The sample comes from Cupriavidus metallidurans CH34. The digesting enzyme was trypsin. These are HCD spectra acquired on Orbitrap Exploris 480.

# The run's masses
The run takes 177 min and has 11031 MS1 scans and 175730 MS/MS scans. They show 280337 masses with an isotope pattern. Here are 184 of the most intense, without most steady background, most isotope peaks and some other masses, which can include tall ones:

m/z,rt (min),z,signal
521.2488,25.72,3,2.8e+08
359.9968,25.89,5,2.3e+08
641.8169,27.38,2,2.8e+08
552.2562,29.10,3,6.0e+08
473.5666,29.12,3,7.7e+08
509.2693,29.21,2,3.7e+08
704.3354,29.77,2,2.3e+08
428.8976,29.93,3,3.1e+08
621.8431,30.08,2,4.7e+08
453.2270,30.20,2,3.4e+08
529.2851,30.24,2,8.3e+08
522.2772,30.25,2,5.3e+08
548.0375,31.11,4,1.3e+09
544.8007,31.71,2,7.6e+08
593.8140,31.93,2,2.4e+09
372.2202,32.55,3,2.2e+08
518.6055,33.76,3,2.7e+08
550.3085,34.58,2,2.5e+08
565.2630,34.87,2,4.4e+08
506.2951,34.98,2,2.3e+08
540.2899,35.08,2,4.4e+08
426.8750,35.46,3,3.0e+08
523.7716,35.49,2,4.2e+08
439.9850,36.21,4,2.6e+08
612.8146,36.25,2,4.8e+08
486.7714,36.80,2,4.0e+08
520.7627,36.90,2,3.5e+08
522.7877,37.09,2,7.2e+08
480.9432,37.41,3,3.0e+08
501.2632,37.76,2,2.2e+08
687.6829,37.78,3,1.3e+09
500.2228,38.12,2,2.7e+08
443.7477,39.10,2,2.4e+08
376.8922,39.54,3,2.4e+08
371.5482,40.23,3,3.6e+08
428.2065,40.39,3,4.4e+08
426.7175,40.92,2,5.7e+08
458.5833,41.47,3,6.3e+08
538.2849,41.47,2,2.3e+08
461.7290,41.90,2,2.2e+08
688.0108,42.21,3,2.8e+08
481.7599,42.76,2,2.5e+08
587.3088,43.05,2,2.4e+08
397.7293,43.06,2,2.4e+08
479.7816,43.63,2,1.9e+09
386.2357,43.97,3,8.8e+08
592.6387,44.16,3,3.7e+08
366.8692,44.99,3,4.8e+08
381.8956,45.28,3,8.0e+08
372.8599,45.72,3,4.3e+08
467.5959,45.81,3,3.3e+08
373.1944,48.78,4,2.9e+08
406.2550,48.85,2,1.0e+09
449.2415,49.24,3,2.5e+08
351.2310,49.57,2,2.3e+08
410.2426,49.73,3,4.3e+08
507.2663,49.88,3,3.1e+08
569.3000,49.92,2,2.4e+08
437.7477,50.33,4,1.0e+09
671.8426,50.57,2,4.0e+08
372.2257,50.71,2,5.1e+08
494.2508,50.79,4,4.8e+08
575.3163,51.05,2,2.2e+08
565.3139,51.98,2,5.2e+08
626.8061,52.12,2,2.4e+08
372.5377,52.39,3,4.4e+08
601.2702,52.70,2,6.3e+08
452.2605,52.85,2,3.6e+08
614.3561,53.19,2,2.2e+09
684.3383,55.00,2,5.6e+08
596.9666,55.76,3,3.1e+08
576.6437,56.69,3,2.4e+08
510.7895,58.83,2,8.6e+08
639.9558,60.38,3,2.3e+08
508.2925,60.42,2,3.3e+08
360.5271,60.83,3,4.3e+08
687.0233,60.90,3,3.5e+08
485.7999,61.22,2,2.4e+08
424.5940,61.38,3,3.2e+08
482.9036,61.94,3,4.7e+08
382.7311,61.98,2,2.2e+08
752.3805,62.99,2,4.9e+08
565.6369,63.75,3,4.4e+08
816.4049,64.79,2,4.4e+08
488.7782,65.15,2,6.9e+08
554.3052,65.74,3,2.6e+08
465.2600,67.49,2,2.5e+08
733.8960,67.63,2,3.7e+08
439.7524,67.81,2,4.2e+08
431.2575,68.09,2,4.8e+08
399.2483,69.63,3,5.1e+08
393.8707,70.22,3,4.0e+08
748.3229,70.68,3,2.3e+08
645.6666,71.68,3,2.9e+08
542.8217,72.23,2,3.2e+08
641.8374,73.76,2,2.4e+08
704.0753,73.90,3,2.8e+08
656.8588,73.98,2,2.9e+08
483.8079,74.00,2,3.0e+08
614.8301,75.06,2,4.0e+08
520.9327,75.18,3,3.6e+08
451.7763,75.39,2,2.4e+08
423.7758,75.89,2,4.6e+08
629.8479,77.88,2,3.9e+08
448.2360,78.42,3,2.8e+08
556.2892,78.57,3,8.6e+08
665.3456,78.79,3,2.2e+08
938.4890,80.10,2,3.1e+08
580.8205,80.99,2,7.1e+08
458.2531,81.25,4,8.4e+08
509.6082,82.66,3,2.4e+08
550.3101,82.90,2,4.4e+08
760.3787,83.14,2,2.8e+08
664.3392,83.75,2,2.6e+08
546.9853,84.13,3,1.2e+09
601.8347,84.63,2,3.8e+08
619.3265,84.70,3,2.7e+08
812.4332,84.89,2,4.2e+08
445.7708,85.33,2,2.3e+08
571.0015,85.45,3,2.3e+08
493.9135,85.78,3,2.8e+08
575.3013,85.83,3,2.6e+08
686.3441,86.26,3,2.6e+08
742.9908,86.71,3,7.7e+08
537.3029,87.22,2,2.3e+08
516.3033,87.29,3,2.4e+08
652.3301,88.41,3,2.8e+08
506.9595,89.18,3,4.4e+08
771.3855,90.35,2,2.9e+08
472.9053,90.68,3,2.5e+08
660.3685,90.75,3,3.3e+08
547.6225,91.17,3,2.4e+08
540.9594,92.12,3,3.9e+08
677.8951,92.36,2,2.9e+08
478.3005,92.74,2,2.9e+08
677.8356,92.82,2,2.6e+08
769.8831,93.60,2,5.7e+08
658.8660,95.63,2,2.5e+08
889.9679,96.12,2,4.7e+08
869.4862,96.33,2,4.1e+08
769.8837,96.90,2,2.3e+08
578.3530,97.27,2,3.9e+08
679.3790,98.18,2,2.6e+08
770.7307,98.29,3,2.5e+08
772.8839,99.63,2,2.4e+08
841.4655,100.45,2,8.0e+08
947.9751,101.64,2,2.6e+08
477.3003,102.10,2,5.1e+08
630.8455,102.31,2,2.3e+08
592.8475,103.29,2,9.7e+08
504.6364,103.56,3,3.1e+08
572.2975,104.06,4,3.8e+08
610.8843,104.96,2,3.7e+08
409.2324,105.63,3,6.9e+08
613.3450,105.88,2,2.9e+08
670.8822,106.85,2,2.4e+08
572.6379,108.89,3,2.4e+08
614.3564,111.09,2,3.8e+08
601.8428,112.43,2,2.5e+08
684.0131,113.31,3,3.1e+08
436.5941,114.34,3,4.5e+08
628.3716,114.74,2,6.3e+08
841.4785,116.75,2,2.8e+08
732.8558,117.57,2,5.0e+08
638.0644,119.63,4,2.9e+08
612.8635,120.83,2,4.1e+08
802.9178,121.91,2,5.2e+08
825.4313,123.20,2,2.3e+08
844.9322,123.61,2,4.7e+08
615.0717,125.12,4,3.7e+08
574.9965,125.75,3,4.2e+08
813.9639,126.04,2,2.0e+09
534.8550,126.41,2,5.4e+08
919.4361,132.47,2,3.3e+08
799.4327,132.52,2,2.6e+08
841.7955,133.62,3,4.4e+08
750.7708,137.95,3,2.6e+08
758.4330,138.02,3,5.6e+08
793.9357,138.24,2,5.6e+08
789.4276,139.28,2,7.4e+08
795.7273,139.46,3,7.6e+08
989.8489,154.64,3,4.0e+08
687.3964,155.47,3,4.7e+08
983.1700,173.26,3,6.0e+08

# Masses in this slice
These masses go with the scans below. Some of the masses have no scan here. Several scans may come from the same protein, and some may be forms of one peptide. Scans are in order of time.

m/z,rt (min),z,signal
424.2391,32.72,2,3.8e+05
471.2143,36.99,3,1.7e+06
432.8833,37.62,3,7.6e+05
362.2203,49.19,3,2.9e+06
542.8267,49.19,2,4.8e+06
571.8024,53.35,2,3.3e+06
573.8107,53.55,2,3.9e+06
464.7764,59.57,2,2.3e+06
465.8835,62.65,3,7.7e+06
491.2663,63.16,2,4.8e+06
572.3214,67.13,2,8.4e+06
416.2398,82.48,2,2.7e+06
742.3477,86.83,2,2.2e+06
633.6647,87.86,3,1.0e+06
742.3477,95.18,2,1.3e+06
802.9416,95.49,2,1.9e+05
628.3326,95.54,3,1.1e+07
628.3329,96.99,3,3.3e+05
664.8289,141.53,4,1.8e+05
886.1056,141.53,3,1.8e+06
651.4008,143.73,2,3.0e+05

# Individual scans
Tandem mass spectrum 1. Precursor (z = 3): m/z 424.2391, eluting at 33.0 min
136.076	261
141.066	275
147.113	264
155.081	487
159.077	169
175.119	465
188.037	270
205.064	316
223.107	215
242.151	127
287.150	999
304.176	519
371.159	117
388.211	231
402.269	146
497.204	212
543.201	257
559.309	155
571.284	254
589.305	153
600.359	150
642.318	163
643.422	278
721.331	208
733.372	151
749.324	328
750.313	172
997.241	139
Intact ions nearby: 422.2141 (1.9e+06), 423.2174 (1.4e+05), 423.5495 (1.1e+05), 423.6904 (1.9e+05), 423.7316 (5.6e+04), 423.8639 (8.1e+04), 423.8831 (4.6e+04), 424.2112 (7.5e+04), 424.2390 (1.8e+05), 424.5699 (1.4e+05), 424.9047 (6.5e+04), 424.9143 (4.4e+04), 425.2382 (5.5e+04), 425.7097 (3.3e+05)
Plausible peptides: no reliable match

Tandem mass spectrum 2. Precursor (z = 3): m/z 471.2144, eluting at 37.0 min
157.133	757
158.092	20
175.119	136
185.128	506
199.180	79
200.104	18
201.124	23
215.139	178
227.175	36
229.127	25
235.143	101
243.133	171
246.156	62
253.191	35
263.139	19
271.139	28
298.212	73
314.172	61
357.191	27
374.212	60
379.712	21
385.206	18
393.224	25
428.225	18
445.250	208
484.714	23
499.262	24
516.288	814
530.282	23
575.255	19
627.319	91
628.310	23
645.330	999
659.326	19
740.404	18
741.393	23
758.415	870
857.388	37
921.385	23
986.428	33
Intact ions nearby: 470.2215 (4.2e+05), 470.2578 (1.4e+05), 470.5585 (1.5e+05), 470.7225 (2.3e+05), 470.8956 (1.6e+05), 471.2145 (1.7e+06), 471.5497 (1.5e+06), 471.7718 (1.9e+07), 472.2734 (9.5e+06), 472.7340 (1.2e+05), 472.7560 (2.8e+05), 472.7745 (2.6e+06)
Plausible peptides: {"VYVEDM(+15.99)EHFAR": "strong, 90%"}
Source protein: Transcriptional regulator, AsnC/Lrp-family (Rmet_3379, Q1LHX5)
Fragment assignments:
- 175.119: y1
- 246.156: y2
- 393.224: y3
- 530.282: y4
- 659.326: y5
- 921.385: y7
- 575.255: y9++
- 263.139: b2
- 158.092: y1-NH3
- 229.127: y2-NH3
- 857.388: y7-CH4SO
- 986.428: y8-CH4SO
- 235.143: a2
Further peaks fit a co-eluting peptide: ALLEAAQAR/2 at m/z 471.77, with b2 185.128, b3 298.212, y3 374.212, y4 445.250, y5 516.288, y6 645.330, y7 758.415

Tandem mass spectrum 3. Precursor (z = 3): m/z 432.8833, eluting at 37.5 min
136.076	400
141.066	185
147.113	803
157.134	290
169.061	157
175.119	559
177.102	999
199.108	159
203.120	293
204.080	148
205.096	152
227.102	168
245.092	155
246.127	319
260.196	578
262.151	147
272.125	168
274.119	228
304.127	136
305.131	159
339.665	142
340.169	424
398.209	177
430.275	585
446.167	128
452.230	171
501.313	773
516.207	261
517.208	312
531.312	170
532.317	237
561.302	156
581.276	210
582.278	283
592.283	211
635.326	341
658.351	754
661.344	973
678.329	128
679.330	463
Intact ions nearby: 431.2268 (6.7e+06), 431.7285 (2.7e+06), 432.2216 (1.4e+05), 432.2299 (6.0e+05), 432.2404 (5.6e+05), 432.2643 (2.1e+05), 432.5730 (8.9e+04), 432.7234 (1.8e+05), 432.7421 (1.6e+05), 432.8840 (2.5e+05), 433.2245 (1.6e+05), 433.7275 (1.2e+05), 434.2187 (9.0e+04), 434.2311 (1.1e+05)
Plausible peptides: {"LC(+57.02)IDHPEAVSR": "very strong, 99%"}
Source protein: Haloacetate dehalogenase (dehH2, Q1LS61)
Fragment assignments:
- 175.119: y1
- 262.151: y2
- 561.302: y5
- 658.351: y6
- 398.209: y7++
- 592.283: y10++
- 274.119: b2
- 246.127: a2

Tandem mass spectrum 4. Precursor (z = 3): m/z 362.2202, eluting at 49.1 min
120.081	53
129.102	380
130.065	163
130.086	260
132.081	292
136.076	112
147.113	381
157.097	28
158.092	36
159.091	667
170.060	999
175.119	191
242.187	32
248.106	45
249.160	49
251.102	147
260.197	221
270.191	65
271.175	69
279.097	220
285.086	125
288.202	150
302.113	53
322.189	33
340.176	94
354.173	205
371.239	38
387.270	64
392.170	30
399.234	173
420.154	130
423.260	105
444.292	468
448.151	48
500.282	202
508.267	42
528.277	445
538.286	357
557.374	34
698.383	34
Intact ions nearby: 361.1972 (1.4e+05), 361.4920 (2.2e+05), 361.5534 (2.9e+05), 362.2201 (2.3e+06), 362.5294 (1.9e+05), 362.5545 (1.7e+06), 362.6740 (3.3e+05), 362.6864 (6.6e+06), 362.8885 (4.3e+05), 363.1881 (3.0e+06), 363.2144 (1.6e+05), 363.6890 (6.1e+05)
Plausible peptides: {"RLEEIGVIR": "very strong, 99%"}
Source protein: Transcriptional regulator, AsnC/Lrp-family (Rmet_3379, Q1LHX5)
Fragment assignments:
- 175.119: y1
- 288.202: y2
- 387.270: y3
- 444.292: y4
- 557.374: y5
- 270.191: b2
- 399.234: b3
- 528.277: b4
- 698.383: b6
- 158.092: y1-NH3
- 271.175: y2-NH3
- 371.239: a3
- 500.282: a4

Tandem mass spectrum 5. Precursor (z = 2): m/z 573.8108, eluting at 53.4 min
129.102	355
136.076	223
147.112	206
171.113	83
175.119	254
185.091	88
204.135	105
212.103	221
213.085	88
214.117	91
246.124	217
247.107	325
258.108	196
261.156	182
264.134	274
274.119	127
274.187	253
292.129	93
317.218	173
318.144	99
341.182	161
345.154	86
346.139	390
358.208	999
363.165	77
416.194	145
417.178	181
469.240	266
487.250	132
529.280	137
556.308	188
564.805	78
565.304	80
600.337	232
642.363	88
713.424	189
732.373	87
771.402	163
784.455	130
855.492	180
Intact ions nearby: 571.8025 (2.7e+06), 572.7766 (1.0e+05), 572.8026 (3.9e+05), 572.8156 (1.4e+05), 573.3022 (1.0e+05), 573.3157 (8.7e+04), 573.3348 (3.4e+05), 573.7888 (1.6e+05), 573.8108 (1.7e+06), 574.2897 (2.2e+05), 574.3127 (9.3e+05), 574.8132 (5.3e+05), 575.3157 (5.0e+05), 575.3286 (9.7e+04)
Plausible peptides: {"QYAALLEPNK": "very strong, 99%"}
Source protein: Transcriptional regulator, AsnC/Lrp-family (Rmet_3379, Q1LHX5)
Fragment assignments:
- 147.112: y1
- 261.156: y2
- 358.208: y3
- 487.250: y4
- 600.337: y5
- 713.424: y6
- 784.455: y7
- 855.492: y8
- 292.129: b2
- 363.165: b3
- 129.102: y1-H2O
- 341.182: y3-NH3
- 469.240: y4-H2O
- 274.119: b2-H2O
- 345.154: b3-H2O
- 346.139: b3-NH3
- 416.194: b4-H2O
- 417.178: b4-NH3
- 529.280: b5-H2O
- 642.363: b6-H2O
- 771.402: b7-H2O
- 264.134: a2
- 564.805: p-H2O++
- 212.103: int PN
- 136.076: imm Y
- 565.304: p-H2O++ isotope

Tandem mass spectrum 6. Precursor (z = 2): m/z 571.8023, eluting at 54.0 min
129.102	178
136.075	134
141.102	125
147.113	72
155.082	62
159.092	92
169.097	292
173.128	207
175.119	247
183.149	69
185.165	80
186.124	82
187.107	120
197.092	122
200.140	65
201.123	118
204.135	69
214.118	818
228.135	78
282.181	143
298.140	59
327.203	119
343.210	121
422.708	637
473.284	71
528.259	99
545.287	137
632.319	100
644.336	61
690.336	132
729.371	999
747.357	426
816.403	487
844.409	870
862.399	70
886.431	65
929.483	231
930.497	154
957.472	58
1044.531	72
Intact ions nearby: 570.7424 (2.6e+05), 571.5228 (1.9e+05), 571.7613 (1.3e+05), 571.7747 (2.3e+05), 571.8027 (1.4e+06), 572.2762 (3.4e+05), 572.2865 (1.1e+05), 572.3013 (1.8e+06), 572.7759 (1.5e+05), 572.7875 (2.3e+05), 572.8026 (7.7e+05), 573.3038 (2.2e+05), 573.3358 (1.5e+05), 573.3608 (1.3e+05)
Plausible peptides: {"VNLSPSPC(+57.02)LR": "very strong, 99%"}
Source protein: Transcriptional regulator, AsnC/Lrp-family (Rmet_3379, Q1LHX5)
Fragment assignments:
- 175.119: y1
- 545.287: y4
- 632.319: y5
- 729.371: y6
- 816.403: y7
- 929.483: y8
- 214.118: b2
- 327.203: b3
- 528.259: y4-NH3
- 197.092: b2-NH3
- 186.124: a2
- 173.128: int LS-CO
- 200.140: int NL-CO
- 201.123: int LS
- 228.135: int NL

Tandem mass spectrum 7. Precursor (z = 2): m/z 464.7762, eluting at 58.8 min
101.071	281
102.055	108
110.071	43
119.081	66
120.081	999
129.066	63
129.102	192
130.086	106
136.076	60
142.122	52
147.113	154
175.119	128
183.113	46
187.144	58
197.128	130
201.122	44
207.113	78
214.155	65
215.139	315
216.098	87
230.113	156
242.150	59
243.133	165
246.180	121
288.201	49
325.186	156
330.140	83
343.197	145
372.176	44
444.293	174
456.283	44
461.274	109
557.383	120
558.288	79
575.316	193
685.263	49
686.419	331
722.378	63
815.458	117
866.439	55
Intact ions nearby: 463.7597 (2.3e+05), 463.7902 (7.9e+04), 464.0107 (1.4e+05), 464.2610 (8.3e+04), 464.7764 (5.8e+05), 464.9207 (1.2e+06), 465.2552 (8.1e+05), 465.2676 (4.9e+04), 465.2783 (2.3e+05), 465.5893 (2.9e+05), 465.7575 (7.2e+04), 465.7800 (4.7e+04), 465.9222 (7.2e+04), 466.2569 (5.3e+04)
Against scan 4, this peptide measures about 156.10 Da lighter. The peaks in common include scan 4's y1, y2, y4 and y5. Moved by the same mass: that scan's b3 to 243.133 (b2 here), b4 to 372.176 (b3 here).
Plausible peptides: {"LEEIGVIR": "very strong, 99%"}
Source protein: Transcriptional regulator, AsnC/Lrp-family (Rmet_3379, Q1LHX5)
Fragment assignments:
- 175.119: y1
- 288.201: y2
- 444.293: y4
- 557.383: y5
- 686.419: y6
- 815.458: y7
- 243.133: b2
- 372.176: b3
- 215.139: a2
- 102.055: imm E

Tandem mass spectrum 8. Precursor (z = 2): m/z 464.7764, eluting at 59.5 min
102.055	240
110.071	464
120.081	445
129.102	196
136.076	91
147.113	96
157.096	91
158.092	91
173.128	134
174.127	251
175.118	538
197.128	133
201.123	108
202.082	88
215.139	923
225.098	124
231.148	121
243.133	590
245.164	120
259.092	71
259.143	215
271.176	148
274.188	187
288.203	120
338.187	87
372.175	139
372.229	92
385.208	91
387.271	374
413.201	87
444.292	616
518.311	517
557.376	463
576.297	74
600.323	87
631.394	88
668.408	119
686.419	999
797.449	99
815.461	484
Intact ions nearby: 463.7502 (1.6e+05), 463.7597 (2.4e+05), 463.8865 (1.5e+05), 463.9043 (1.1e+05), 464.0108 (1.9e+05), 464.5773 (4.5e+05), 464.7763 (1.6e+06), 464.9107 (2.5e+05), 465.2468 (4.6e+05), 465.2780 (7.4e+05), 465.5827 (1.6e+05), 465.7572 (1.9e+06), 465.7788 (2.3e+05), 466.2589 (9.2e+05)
The same precursor as scan 7. Recurring here: scan 7's b2, b3, y1, y2, y4, y5, y6 and y7.
Plausible peptides: {"LEEIGVIR": "very strong, 99%"}
Source protein: Transcriptional regulator, AsnC/Lrp-family (Rmet_3379, Q1LHX5)
Fragment assignments:
- 175.118: y1
- 288.203: y2
- 387.271: y3
- 444.292: y4
- 557.376: y5
- 686.419: y6
- 815.461: y7
- 243.133: b2
- 372.175: b3
- 158.092: y1-NH3
- 271.176: y2-NH3
- 668.408: y6-H2O
- 797.449: y7-H2O
- 215.139: a2
- 129.102: int GV-CO
- 157.096: int GV
- 259.092: int EE
- 102.055: imm E

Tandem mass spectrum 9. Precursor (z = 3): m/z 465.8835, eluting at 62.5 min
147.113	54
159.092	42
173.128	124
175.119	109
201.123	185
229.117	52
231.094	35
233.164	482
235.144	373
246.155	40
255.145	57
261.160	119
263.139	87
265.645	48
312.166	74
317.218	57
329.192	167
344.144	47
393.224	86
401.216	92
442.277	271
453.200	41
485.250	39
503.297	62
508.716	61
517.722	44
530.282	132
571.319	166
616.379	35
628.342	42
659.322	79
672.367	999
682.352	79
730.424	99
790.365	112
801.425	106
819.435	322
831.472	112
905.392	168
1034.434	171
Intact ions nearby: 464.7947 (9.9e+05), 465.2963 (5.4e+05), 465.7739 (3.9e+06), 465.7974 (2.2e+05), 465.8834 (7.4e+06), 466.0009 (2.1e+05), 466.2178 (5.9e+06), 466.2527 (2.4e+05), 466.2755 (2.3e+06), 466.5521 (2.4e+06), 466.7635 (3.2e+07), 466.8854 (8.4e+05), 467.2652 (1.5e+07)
Compared with scan 2, this peptide measures about 15.99 Da lighter. The peaks in common include that scan's b2, y1, y2, y3, y4 and y5. Moved by the same mass: scan 2's y7 to 905.392.
Plausible peptides: {"VYVEDMEHFAR": "very strong, 99%"}
Source protein: Transcriptional regulator, AsnC/Lrp-family (Rmet_3379, Q1LHX5)
Fragment assignments:
- 175.119: y1
- 246.155: y2
- 393.224: y3
- 530.282: y4
- 265.645: y4++
- 659.322: y5
- 790.365: y6
- 905.392: y7
- 453.200: y7++
- 1034.434: y8
- 517.722: y8++
- 263.139: b2
- 508.716: y8-H2O++
- 235.144: a2
- 344.144: int VED
Further peaks fit a co-eluting peptide: VTNLWAVK/2 at m/z 465.77, with y1 147.113, b2 201.123, y3 317.218, y4 503.297, y5 616.379, y6 730.424, y7 831.472

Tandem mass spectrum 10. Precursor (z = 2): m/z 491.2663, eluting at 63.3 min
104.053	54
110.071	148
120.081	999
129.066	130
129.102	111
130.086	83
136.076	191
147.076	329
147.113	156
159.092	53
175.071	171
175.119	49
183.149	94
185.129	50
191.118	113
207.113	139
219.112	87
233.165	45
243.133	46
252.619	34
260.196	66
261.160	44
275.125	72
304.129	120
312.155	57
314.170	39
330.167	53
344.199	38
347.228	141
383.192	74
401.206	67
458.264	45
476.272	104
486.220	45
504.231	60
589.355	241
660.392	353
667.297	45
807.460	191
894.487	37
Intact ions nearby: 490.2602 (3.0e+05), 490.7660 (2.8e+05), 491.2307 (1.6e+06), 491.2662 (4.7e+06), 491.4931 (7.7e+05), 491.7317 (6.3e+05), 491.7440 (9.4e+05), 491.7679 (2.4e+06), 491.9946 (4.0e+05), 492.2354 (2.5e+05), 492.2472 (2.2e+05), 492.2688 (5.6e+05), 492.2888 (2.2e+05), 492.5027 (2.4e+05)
Plausible peptides: {"SSFALESIK": "very strong, 99%"}
Source protein: Transcriptional regulator, AsnC/Lrp-family (Rmet_3379, Q1LHX5)
Fragment assignments:
- 147.113: y1
- 260.196: y2
- 347.228: y3
- 476.272: y4
- 589.355: y5
- 660.392: y6
- 807.460: y7
- 894.487: y8
- 175.071: b2
- 129.102: y1-H2O
- 130.086: y1-NH3
- 458.264: y4-H2O
- 304.129: b3-H2O
- 147.076: a2
- 185.129: int AL
- 191.118: int FA-CO
- 219.112: int FA
- 243.133: int LE
- 312.155: int LES-H2O
- 314.170: int ALE
- 330.167: int LES
- 120.081: imm F

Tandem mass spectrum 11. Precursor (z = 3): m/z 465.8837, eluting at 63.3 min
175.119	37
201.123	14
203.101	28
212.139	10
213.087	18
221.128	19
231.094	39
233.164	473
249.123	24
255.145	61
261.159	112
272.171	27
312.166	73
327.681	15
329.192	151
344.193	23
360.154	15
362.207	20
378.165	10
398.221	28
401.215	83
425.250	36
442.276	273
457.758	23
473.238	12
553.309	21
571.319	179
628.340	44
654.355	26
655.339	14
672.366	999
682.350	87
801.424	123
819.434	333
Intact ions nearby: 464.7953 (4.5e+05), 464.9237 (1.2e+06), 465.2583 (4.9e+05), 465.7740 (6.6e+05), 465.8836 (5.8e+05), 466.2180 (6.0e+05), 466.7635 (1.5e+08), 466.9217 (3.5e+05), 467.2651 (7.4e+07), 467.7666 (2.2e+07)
Plausible peptides: {"VYVEDMEHFAR": "weak, 60%"}
Source protein: Transcriptional regulator, AsnC/Lrp-family (Rmet_3379, Q1LHX5), if the peptide is right
Fragment assignments:
- 175.119: y1
- 362.207: b3
- 344.193: b3-H2O
- 473.238: b4-H2O
Further peaks fit a co-eluting peptide: LFTELGPR/2 at m/z 466.76, with b2 261.159, y2 272.171, y3 329.192, y4 442.276, y5 571.319, y6 672.366, y7 819.434

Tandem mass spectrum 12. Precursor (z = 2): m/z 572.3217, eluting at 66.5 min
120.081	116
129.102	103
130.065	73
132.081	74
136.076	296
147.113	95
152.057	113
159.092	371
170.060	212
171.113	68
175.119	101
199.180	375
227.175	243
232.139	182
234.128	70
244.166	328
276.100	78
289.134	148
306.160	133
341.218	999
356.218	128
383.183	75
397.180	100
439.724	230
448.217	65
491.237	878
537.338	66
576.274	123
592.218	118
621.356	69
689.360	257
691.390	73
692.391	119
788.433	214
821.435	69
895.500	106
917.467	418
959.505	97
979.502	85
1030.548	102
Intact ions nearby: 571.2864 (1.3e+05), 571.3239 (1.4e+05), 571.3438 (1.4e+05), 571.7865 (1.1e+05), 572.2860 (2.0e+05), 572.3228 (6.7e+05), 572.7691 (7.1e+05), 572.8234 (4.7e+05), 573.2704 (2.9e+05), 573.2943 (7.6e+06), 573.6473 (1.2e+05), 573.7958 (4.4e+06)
Plausible peptides: {"ILEVLQTN(+0.98)GR": "very strong, 98%"}
Source protein: Transcriptional regulator, AsnC/Lrp-family (Rmet_3379, Q1LHX5)
Fragment assignments:
- 175.119: y1
- 232.139: y2
- 448.217: y4
- 576.274: y5
- 689.360: y6
- 788.433: y7
- 917.467: y8
- 1030.548: y9
- 227.175: b2
- 356.218: b3
- 199.180: a2
- 341.218: int VLQ

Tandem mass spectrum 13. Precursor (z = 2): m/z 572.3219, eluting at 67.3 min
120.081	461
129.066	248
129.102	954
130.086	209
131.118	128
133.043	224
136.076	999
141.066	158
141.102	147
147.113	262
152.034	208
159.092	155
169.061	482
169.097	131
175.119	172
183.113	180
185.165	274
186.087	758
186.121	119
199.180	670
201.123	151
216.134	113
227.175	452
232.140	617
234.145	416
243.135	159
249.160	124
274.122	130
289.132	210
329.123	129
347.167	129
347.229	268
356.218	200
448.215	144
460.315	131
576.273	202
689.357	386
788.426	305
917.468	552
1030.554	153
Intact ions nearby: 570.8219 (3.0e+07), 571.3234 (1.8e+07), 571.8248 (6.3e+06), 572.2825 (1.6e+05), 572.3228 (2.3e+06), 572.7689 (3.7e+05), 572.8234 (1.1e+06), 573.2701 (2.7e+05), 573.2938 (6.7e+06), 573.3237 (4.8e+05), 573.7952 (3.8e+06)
The same precursor as scan 12. The peaks in common include scan 12's y1, y2, y4, y5, y6, y7, y8 and y9.
Plausible peptides: {"ILEVLQTN(+0.98)GR": "very strong, 99%"}
Source protein: Transcriptional regulator, AsnC/Lrp-family (Rmet_3379, Q1LHX5)
Fragment assignments:
- 175.119: y1
- 232.140: y2
- 347.167: y3
- 448.215: y4
- 576.273: y5
- 689.357: y6
- 788.426: y7
- 917.468: y8
- 1030.554: y9
- 227.175: b2
- 356.218: b3
- 199.180: a2

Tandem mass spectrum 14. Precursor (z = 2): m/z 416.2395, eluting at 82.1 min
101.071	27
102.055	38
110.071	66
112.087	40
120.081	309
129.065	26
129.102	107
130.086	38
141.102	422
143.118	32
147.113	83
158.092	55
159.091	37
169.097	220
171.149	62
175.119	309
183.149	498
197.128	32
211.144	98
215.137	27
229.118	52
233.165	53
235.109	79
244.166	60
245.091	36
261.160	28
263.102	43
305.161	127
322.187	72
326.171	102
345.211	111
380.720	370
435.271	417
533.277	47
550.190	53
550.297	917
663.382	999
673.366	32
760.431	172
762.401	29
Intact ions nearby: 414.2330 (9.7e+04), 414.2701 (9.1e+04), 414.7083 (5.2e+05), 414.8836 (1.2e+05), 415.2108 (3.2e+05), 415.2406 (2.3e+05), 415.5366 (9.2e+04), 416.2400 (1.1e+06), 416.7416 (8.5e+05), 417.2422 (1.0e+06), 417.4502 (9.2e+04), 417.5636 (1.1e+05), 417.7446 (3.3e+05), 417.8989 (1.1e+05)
Plausible peptides: {"APLDLFR": "very strong, 99%"}
Source protein: Transcriptional regulator, AsnC/Lrp-family (Rmet_3379, Q1LHX5)
Fragment assignments:
- 175.119: y1
- 322.187: y2
- 435.271: y3
- 550.297: y4
- 663.382: y5
- 760.431: y6
- 380.720: y6++
- 169.097: b2
- 158.092: y1-NH3
- 305.161: y2-NH3
- 141.102: a2
- 183.149: int PL-CO
- 211.144: int PL
- 229.118: int LD
- 233.165: int LF-CO
- 261.160: int LF
- 326.171: int PLD
- 112.087: imm R-NH3
- 120.081: imm F

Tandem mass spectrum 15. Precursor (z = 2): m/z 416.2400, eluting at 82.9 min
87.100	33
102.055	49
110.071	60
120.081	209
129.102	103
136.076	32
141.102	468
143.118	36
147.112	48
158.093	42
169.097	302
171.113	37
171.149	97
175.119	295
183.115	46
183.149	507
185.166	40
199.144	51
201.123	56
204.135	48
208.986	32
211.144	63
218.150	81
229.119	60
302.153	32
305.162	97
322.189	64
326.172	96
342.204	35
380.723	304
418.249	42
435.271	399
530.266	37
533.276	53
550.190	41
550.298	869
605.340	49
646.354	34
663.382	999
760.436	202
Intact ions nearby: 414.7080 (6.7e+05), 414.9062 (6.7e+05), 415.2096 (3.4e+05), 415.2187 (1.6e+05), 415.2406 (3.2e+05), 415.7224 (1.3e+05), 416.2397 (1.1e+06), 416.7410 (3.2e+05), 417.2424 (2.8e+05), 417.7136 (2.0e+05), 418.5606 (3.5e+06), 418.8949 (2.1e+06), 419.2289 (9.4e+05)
Same precursor as scan 14. Recurring here: scan 14's b2, y1, y2, y3, y4, y5, y6 and y6++.
Plausible peptides: {"APLDLFR": "very strong, 99%"}
Source protein: Transcriptional regulator, AsnC/Lrp-family (Rmet_3379, Q1LHX5)
Fragment assignments:
- 175.119: y1
- 322.189: y2
- 435.271: y3
- 550.298: y4
- 663.382: y5
- 760.436: y6
- 380.723: y6++
- 169.097: b2
- 158.093: y1-NH3
- 305.162: y2-NH3
- 418.249: y3-NH3
- 533.276: y4-NH3
- 646.354: y5-NH3
- 141.102: a2
- 183.149: int PL-CO
- 201.123: int LD-CO
- 211.144: int PL
- 229.119: int LD
- 326.172: int PLD
- 342.204: int LDL
- 120.081: imm F

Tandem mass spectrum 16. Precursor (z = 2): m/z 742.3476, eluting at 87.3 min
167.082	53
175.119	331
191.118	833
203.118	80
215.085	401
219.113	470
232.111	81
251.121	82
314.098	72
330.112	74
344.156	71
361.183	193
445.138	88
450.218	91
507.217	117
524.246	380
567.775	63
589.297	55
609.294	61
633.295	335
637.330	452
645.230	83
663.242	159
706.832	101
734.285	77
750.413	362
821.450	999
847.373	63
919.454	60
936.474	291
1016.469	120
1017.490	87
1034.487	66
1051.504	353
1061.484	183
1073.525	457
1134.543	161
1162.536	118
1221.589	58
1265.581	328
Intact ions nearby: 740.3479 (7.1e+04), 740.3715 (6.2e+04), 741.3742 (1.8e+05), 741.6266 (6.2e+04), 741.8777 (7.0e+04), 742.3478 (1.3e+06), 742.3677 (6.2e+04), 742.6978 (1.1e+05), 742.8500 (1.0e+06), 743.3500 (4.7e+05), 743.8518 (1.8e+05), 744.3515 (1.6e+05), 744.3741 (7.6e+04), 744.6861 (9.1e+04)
Plausible peptides: {"M(+15.99)QNDASALLFPNF": "very weak, 25%"}
Source protein: Haloacetate dehalogenase (dehH2, Q1LS61), if the peptide is right
Fragment assignments:
- 524.246: y4
- 637.330: y5
- 750.413: y6
- 821.450: y7
- 663.242: b6
- 734.285: b7
- 507.217: y4-NH3
- 645.230: b6-H2O

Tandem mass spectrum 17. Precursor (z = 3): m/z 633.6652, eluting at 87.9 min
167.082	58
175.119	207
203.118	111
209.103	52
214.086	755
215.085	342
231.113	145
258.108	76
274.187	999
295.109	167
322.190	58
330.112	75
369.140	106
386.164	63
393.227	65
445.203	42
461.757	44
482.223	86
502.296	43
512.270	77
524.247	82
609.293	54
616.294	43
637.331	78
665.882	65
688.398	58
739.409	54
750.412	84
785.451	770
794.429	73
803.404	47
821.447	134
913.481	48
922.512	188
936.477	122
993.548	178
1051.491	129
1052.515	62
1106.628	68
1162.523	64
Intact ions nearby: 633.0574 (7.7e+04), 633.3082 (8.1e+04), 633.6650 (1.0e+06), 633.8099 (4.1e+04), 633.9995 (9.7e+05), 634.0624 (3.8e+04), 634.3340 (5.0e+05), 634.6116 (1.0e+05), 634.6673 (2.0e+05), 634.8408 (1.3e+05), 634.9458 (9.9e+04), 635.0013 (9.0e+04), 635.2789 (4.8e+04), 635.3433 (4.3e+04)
Plausible peptides: {"FM(+15.99)QEQLLAHPSVIDVR": "very strong, 99%"}
Source protein: Transcriptional regulator, AsnC/Lrp-family (Rmet_3379, Q1LHX5)
Fragment assignments:
- 175.119: y1
- 274.187: y2
- 502.296: y4
- 688.398: y6
- 785.451: y7
- 393.227: y7++
- 922.512: y8
- 461.757: y8++
- 993.548: y9
- 1106.628: y10
- 295.109: b2
- 665.882: y12-NH3++
- 794.429: y14-NH3++
- 231.113: b2-CH4SO
- 913.481: b8-CH4SO
- 209.103: int AH
- 258.108: int QE
- 322.190: int LAH
- 386.164: int QEQ
- 512.270: int PSVID

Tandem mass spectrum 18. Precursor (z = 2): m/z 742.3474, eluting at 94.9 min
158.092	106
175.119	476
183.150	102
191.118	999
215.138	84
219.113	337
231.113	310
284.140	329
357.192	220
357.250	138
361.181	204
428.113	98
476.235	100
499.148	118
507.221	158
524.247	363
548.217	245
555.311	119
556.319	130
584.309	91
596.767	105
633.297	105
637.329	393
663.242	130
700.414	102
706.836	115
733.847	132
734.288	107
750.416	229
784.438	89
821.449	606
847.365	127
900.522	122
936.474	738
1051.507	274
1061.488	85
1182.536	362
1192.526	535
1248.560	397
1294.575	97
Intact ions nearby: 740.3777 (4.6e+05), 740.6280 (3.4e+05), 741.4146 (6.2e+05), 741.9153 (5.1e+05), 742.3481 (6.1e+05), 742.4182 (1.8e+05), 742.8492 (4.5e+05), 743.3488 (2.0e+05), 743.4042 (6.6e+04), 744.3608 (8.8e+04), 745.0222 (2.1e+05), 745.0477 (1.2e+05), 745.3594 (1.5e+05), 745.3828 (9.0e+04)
Plausible peptides: {"M(+15.99)QNDASALLFPNF": "very weak, 35%"}
Source protein: Haloacetate dehalogenase (dehH2, Q1LS61), if the peptide is right
Fragment assignments:
- 524.247: y4
- 637.329: y5
- 750.416: y6
- 821.449: y7
- 663.242: b6
- 734.288: b7
- 847.365: b8
- 507.221: y4-NH3
- 733.847: p-NH3++

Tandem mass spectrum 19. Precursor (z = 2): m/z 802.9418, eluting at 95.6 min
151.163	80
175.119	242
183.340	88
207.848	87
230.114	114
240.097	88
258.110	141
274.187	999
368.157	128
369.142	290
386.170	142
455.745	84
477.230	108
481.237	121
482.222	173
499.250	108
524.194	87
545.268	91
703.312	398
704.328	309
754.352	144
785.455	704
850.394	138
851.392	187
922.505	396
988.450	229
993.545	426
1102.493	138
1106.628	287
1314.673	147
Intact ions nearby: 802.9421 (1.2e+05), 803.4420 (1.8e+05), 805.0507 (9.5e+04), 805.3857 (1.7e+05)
Relative to scan 17, this peptide measures about 294.10 Da lighter. Recurring here: scan 17's y1, y2, y7, y8, y9 and y10.
Plausible peptides: {"QEQLLAHPSVIDVR": "very strong, 99%"}
Source protein: Transcriptional regulator, AsnC/Lrp-family (Rmet_3379, Q1LHX5)
Fragment assignments:
- 175.119: y1
- 274.187: y2
- 785.455: y7
- 922.505: y8
- 993.545: y9
- 1106.628: y10
- 258.110: b2
- 386.170: b3
- 499.250: b4
- 240.097: b2-H2O
- 368.157: b3-H2O
- 369.142: b3-NH3
- 481.237: b4-H2O
- 482.222: b4-NH3
- 1314.673: b12-NH3
- 230.114: a2

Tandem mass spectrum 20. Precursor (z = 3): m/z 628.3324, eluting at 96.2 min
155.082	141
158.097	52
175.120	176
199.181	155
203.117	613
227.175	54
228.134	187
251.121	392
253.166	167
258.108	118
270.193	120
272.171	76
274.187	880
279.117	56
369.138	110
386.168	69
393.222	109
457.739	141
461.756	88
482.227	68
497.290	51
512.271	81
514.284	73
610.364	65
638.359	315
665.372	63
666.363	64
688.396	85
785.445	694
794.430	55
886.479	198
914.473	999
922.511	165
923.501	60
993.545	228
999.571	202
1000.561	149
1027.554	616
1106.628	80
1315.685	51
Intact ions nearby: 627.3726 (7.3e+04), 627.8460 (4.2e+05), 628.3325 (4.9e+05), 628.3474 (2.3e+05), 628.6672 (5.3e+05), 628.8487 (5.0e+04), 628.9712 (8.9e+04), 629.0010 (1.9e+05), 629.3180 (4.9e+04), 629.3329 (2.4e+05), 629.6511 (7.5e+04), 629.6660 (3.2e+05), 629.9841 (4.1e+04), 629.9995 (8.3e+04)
Against scan 17, this peptide measures about 16.00 Da lighter. Shared peaks include scan 17's y2, y6, y7, y7++, y8, y8++, y9 and y10. Moved by the same mass: that scan's b2 to 279.117.
Plausible peptides: {"FMQEQLLAHPSVIDVR": "very strong, 99%"}
Source protein: Transcriptional regulator, AsnC/Lrp-family (Rmet_3379, Q1LHX5)
Fragment assignments:
- 175.120: y1
- 274.187: y2
- 688.396: y6
- 785.445: y7
- 393.222: y7++
- 922.511: y8
- 461.756: y8++
- 993.545: y9
- 1106.628: y10
- 610.364: y11++
- 279.117: b2
- 794.430: y14-NH3++
- 251.121: a2
- 386.168: int QEQ
- 512.271: int PSVID

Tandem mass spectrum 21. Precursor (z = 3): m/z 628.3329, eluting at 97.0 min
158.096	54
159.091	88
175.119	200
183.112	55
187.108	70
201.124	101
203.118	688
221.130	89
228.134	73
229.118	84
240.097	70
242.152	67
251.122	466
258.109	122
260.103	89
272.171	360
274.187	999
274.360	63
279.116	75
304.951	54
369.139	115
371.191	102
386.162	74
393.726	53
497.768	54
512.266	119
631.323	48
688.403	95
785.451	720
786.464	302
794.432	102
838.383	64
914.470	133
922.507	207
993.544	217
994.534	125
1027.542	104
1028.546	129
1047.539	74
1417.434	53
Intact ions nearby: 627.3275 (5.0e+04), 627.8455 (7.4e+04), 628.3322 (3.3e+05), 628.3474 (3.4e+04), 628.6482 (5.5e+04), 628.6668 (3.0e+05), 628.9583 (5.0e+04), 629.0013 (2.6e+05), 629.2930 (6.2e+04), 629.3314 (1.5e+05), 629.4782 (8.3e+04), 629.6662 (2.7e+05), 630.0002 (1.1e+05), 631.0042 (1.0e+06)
The same precursor as scan 20. Shared peaks include that scan's b2, y1, y2, y6, y7, y8 and y9.
Plausible peptides: {"FMQEQLLAHPSVIDVR": "strong, 90%"}
Source protein: Transcriptional regulator, AsnC/Lrp-family (Rmet_3379, Q1LHX5)
Fragment assignments:
- 175.119: y1
- 274.187: y2
- 688.403: y6
- 785.451: y7
- 922.507: y8
- 993.544: y9
- 279.116: b2
- 794.432: y14-NH3++
- 251.122: a2
- 187.108: int SV
- 201.124: int ID-CO
- 229.118: int ID
- 240.097: int QE-H2O
- 242.152: int QL
- 258.109: int QE
- 371.191: int EQL

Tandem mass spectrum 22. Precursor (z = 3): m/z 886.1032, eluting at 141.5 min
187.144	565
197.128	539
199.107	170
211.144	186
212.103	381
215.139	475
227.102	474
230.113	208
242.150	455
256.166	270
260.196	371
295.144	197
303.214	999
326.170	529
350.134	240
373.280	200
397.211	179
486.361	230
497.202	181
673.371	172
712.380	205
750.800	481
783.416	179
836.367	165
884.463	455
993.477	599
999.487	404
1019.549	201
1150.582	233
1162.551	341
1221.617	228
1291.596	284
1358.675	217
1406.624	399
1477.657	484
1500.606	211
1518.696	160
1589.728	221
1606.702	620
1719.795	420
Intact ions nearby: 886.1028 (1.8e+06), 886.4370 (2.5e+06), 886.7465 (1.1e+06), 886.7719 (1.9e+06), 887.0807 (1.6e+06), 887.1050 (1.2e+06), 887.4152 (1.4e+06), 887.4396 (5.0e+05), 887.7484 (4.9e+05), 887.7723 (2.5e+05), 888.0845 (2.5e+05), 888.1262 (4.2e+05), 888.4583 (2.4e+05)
Plausible peptides: {"AAIQTWPEVAAC(+57.02)HAMTGEMDLLLK": "strong, 90%"}
Source protein: Transcriptional regulator, AsnC/Lrp-family (Rmet_3379, Q1LHX5)
Fragment assignments:
- 260.196: y2
- 373.280: y3
- 187.144: y3++
- 486.361: y4
- 1019.549: y9
- 1150.582: y10
- 1221.617: y11
- 1358.675: y12
- 1518.696: y13
- 993.477: y18++
- 256.166: b3
- 242.150: int VAA
- 326.170: int PEV
Further peaks fit a co-eluting peptide: LTESDFFVIEADEYDTAFFDKR/3 at m/z 886.75, with b2 215.139, y2 303.214, y5 712.380, y6 783.416, y7 884.463, y8 999.487, y9 1162.551, y10 1291.596, y11 1406.624, y12 1477.657, y13 1606.702

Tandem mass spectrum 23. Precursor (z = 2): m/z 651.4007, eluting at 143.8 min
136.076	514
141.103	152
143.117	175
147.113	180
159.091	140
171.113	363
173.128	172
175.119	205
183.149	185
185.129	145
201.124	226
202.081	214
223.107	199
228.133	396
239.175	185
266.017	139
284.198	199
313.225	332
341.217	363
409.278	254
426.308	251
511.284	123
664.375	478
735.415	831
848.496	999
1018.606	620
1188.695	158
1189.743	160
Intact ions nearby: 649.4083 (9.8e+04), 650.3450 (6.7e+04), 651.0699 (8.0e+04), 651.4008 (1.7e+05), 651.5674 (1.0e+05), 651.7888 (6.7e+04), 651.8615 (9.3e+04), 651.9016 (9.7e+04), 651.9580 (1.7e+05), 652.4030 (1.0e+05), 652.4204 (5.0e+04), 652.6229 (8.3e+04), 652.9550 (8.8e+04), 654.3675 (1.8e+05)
Plausible peptides: {"IGLGLLAYINVR": "very strong, 99%"}
Source protein: Transcriptional regulator, AsnC/Lrp-family (Rmet_3379, Q1LHX5)
Fragment assignments:
- 175.119: y1
- 664.375: y5
- 735.415: y6
- 848.496: y7
- 1018.606: y9
- 1188.695: y11
- 171.113: b2
- 284.198: b3
- 341.217: b4
- 143.117: a2
- 313.225: a4
- 185.129: int LA
- 228.133: int IN
- 136.076: imm Y

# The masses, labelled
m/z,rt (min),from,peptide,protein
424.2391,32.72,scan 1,unassigned,-
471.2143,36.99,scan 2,VYVEDM(+15.99)EHFAR,"Transcriptional regulator, AsnC/Lrp-family (Q1LHX5)"
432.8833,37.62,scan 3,LC(+57.02)IDHPEAVSR,dehH2
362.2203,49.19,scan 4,RLEEIGVIR,"Transcriptional regulator, AsnC/Lrp-family (Q1LHX5)"
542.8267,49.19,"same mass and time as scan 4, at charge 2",RLEEIGVIR,"Transcriptional regulator, AsnC/Lrp-family (Q1LHX5)"
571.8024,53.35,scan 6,VNLSPSPC(+57.02)LR,"Transcriptional regulator, AsnC/Lrp-family (Q1LHX5)"
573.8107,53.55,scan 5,QYAALLEPNK,"Transcriptional regulator, AsnC/Lrp-family (Q1LHX5)"
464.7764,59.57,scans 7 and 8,LEEIGVIR,"Transcriptional regulator, AsnC/Lrp-family (Q1LHX5)"
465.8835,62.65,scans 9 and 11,VYVEDMEHFAR,"Transcriptional regulator, AsnC/Lrp-family (Q1LHX5)"
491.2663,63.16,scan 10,SSFALESIK,"Transcriptional regulator, AsnC/Lrp-family (Q1LHX5)"
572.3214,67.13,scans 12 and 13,ILEVLQTN(+0.98)GR,"Transcriptional regulator, AsnC/Lrp-family (Q1LHX5)"
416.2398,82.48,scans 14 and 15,APLDLFR,"Transcriptional regulator, AsnC/Lrp-family (Q1LHX5)"
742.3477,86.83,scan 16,M(+15.99)QNDASALLFPNF (only a guess),"dehH2, if the peptide is right"
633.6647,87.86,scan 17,FM(+15.99)QEQLLAHPSVIDVR,"Transcriptional regulator, AsnC/Lrp-family (Q1LHX5)"
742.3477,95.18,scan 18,M(+15.99)QNDASALLFPNF (only a guess),"dehH2, if the peptide is right"
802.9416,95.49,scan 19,QEQLLAHPSVIDVR,"Transcriptional regulator, AsnC/Lrp-family (Q1LHX5)"
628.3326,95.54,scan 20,FMQEQLLAHPSVIDVR,"Transcriptional regulator, AsnC/Lrp-family (Q1LHX5)"
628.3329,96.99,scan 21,FMQEQLLAHPSVIDVR,"Transcriptional regulator, AsnC/Lrp-family (Q1LHX5)"
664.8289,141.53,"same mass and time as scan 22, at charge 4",AAIQTWPEVAAC(+57.02)HAMTGEMDLLLK,"Transcriptional regulator, AsnC/Lrp-family (Q1LHX5)"
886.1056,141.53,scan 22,AAIQTWPEVAAC(+57.02)HAMTGEMDLLLK,"Transcriptional regulator, AsnC/Lrp-family (Q1LHX5)"
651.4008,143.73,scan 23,IGLGLLAYINVR,"Transcriptional regulator, AsnC/Lrp-family (Q1LHX5)"

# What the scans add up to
- Scans 2, 4, 5, 6, 7, 8, 9, 10, 12, 13, 14, 15, 17, 19, 20, 21, 22 and 23: 12 peptides of Transcriptional regulator, AsnC/Lrp-family (Rmet_3379, Q1LHX5). These scans cover residues 13-22, 32-41, 45-75 and 87-153 of its 164 residues. Scan 11 may belong here too.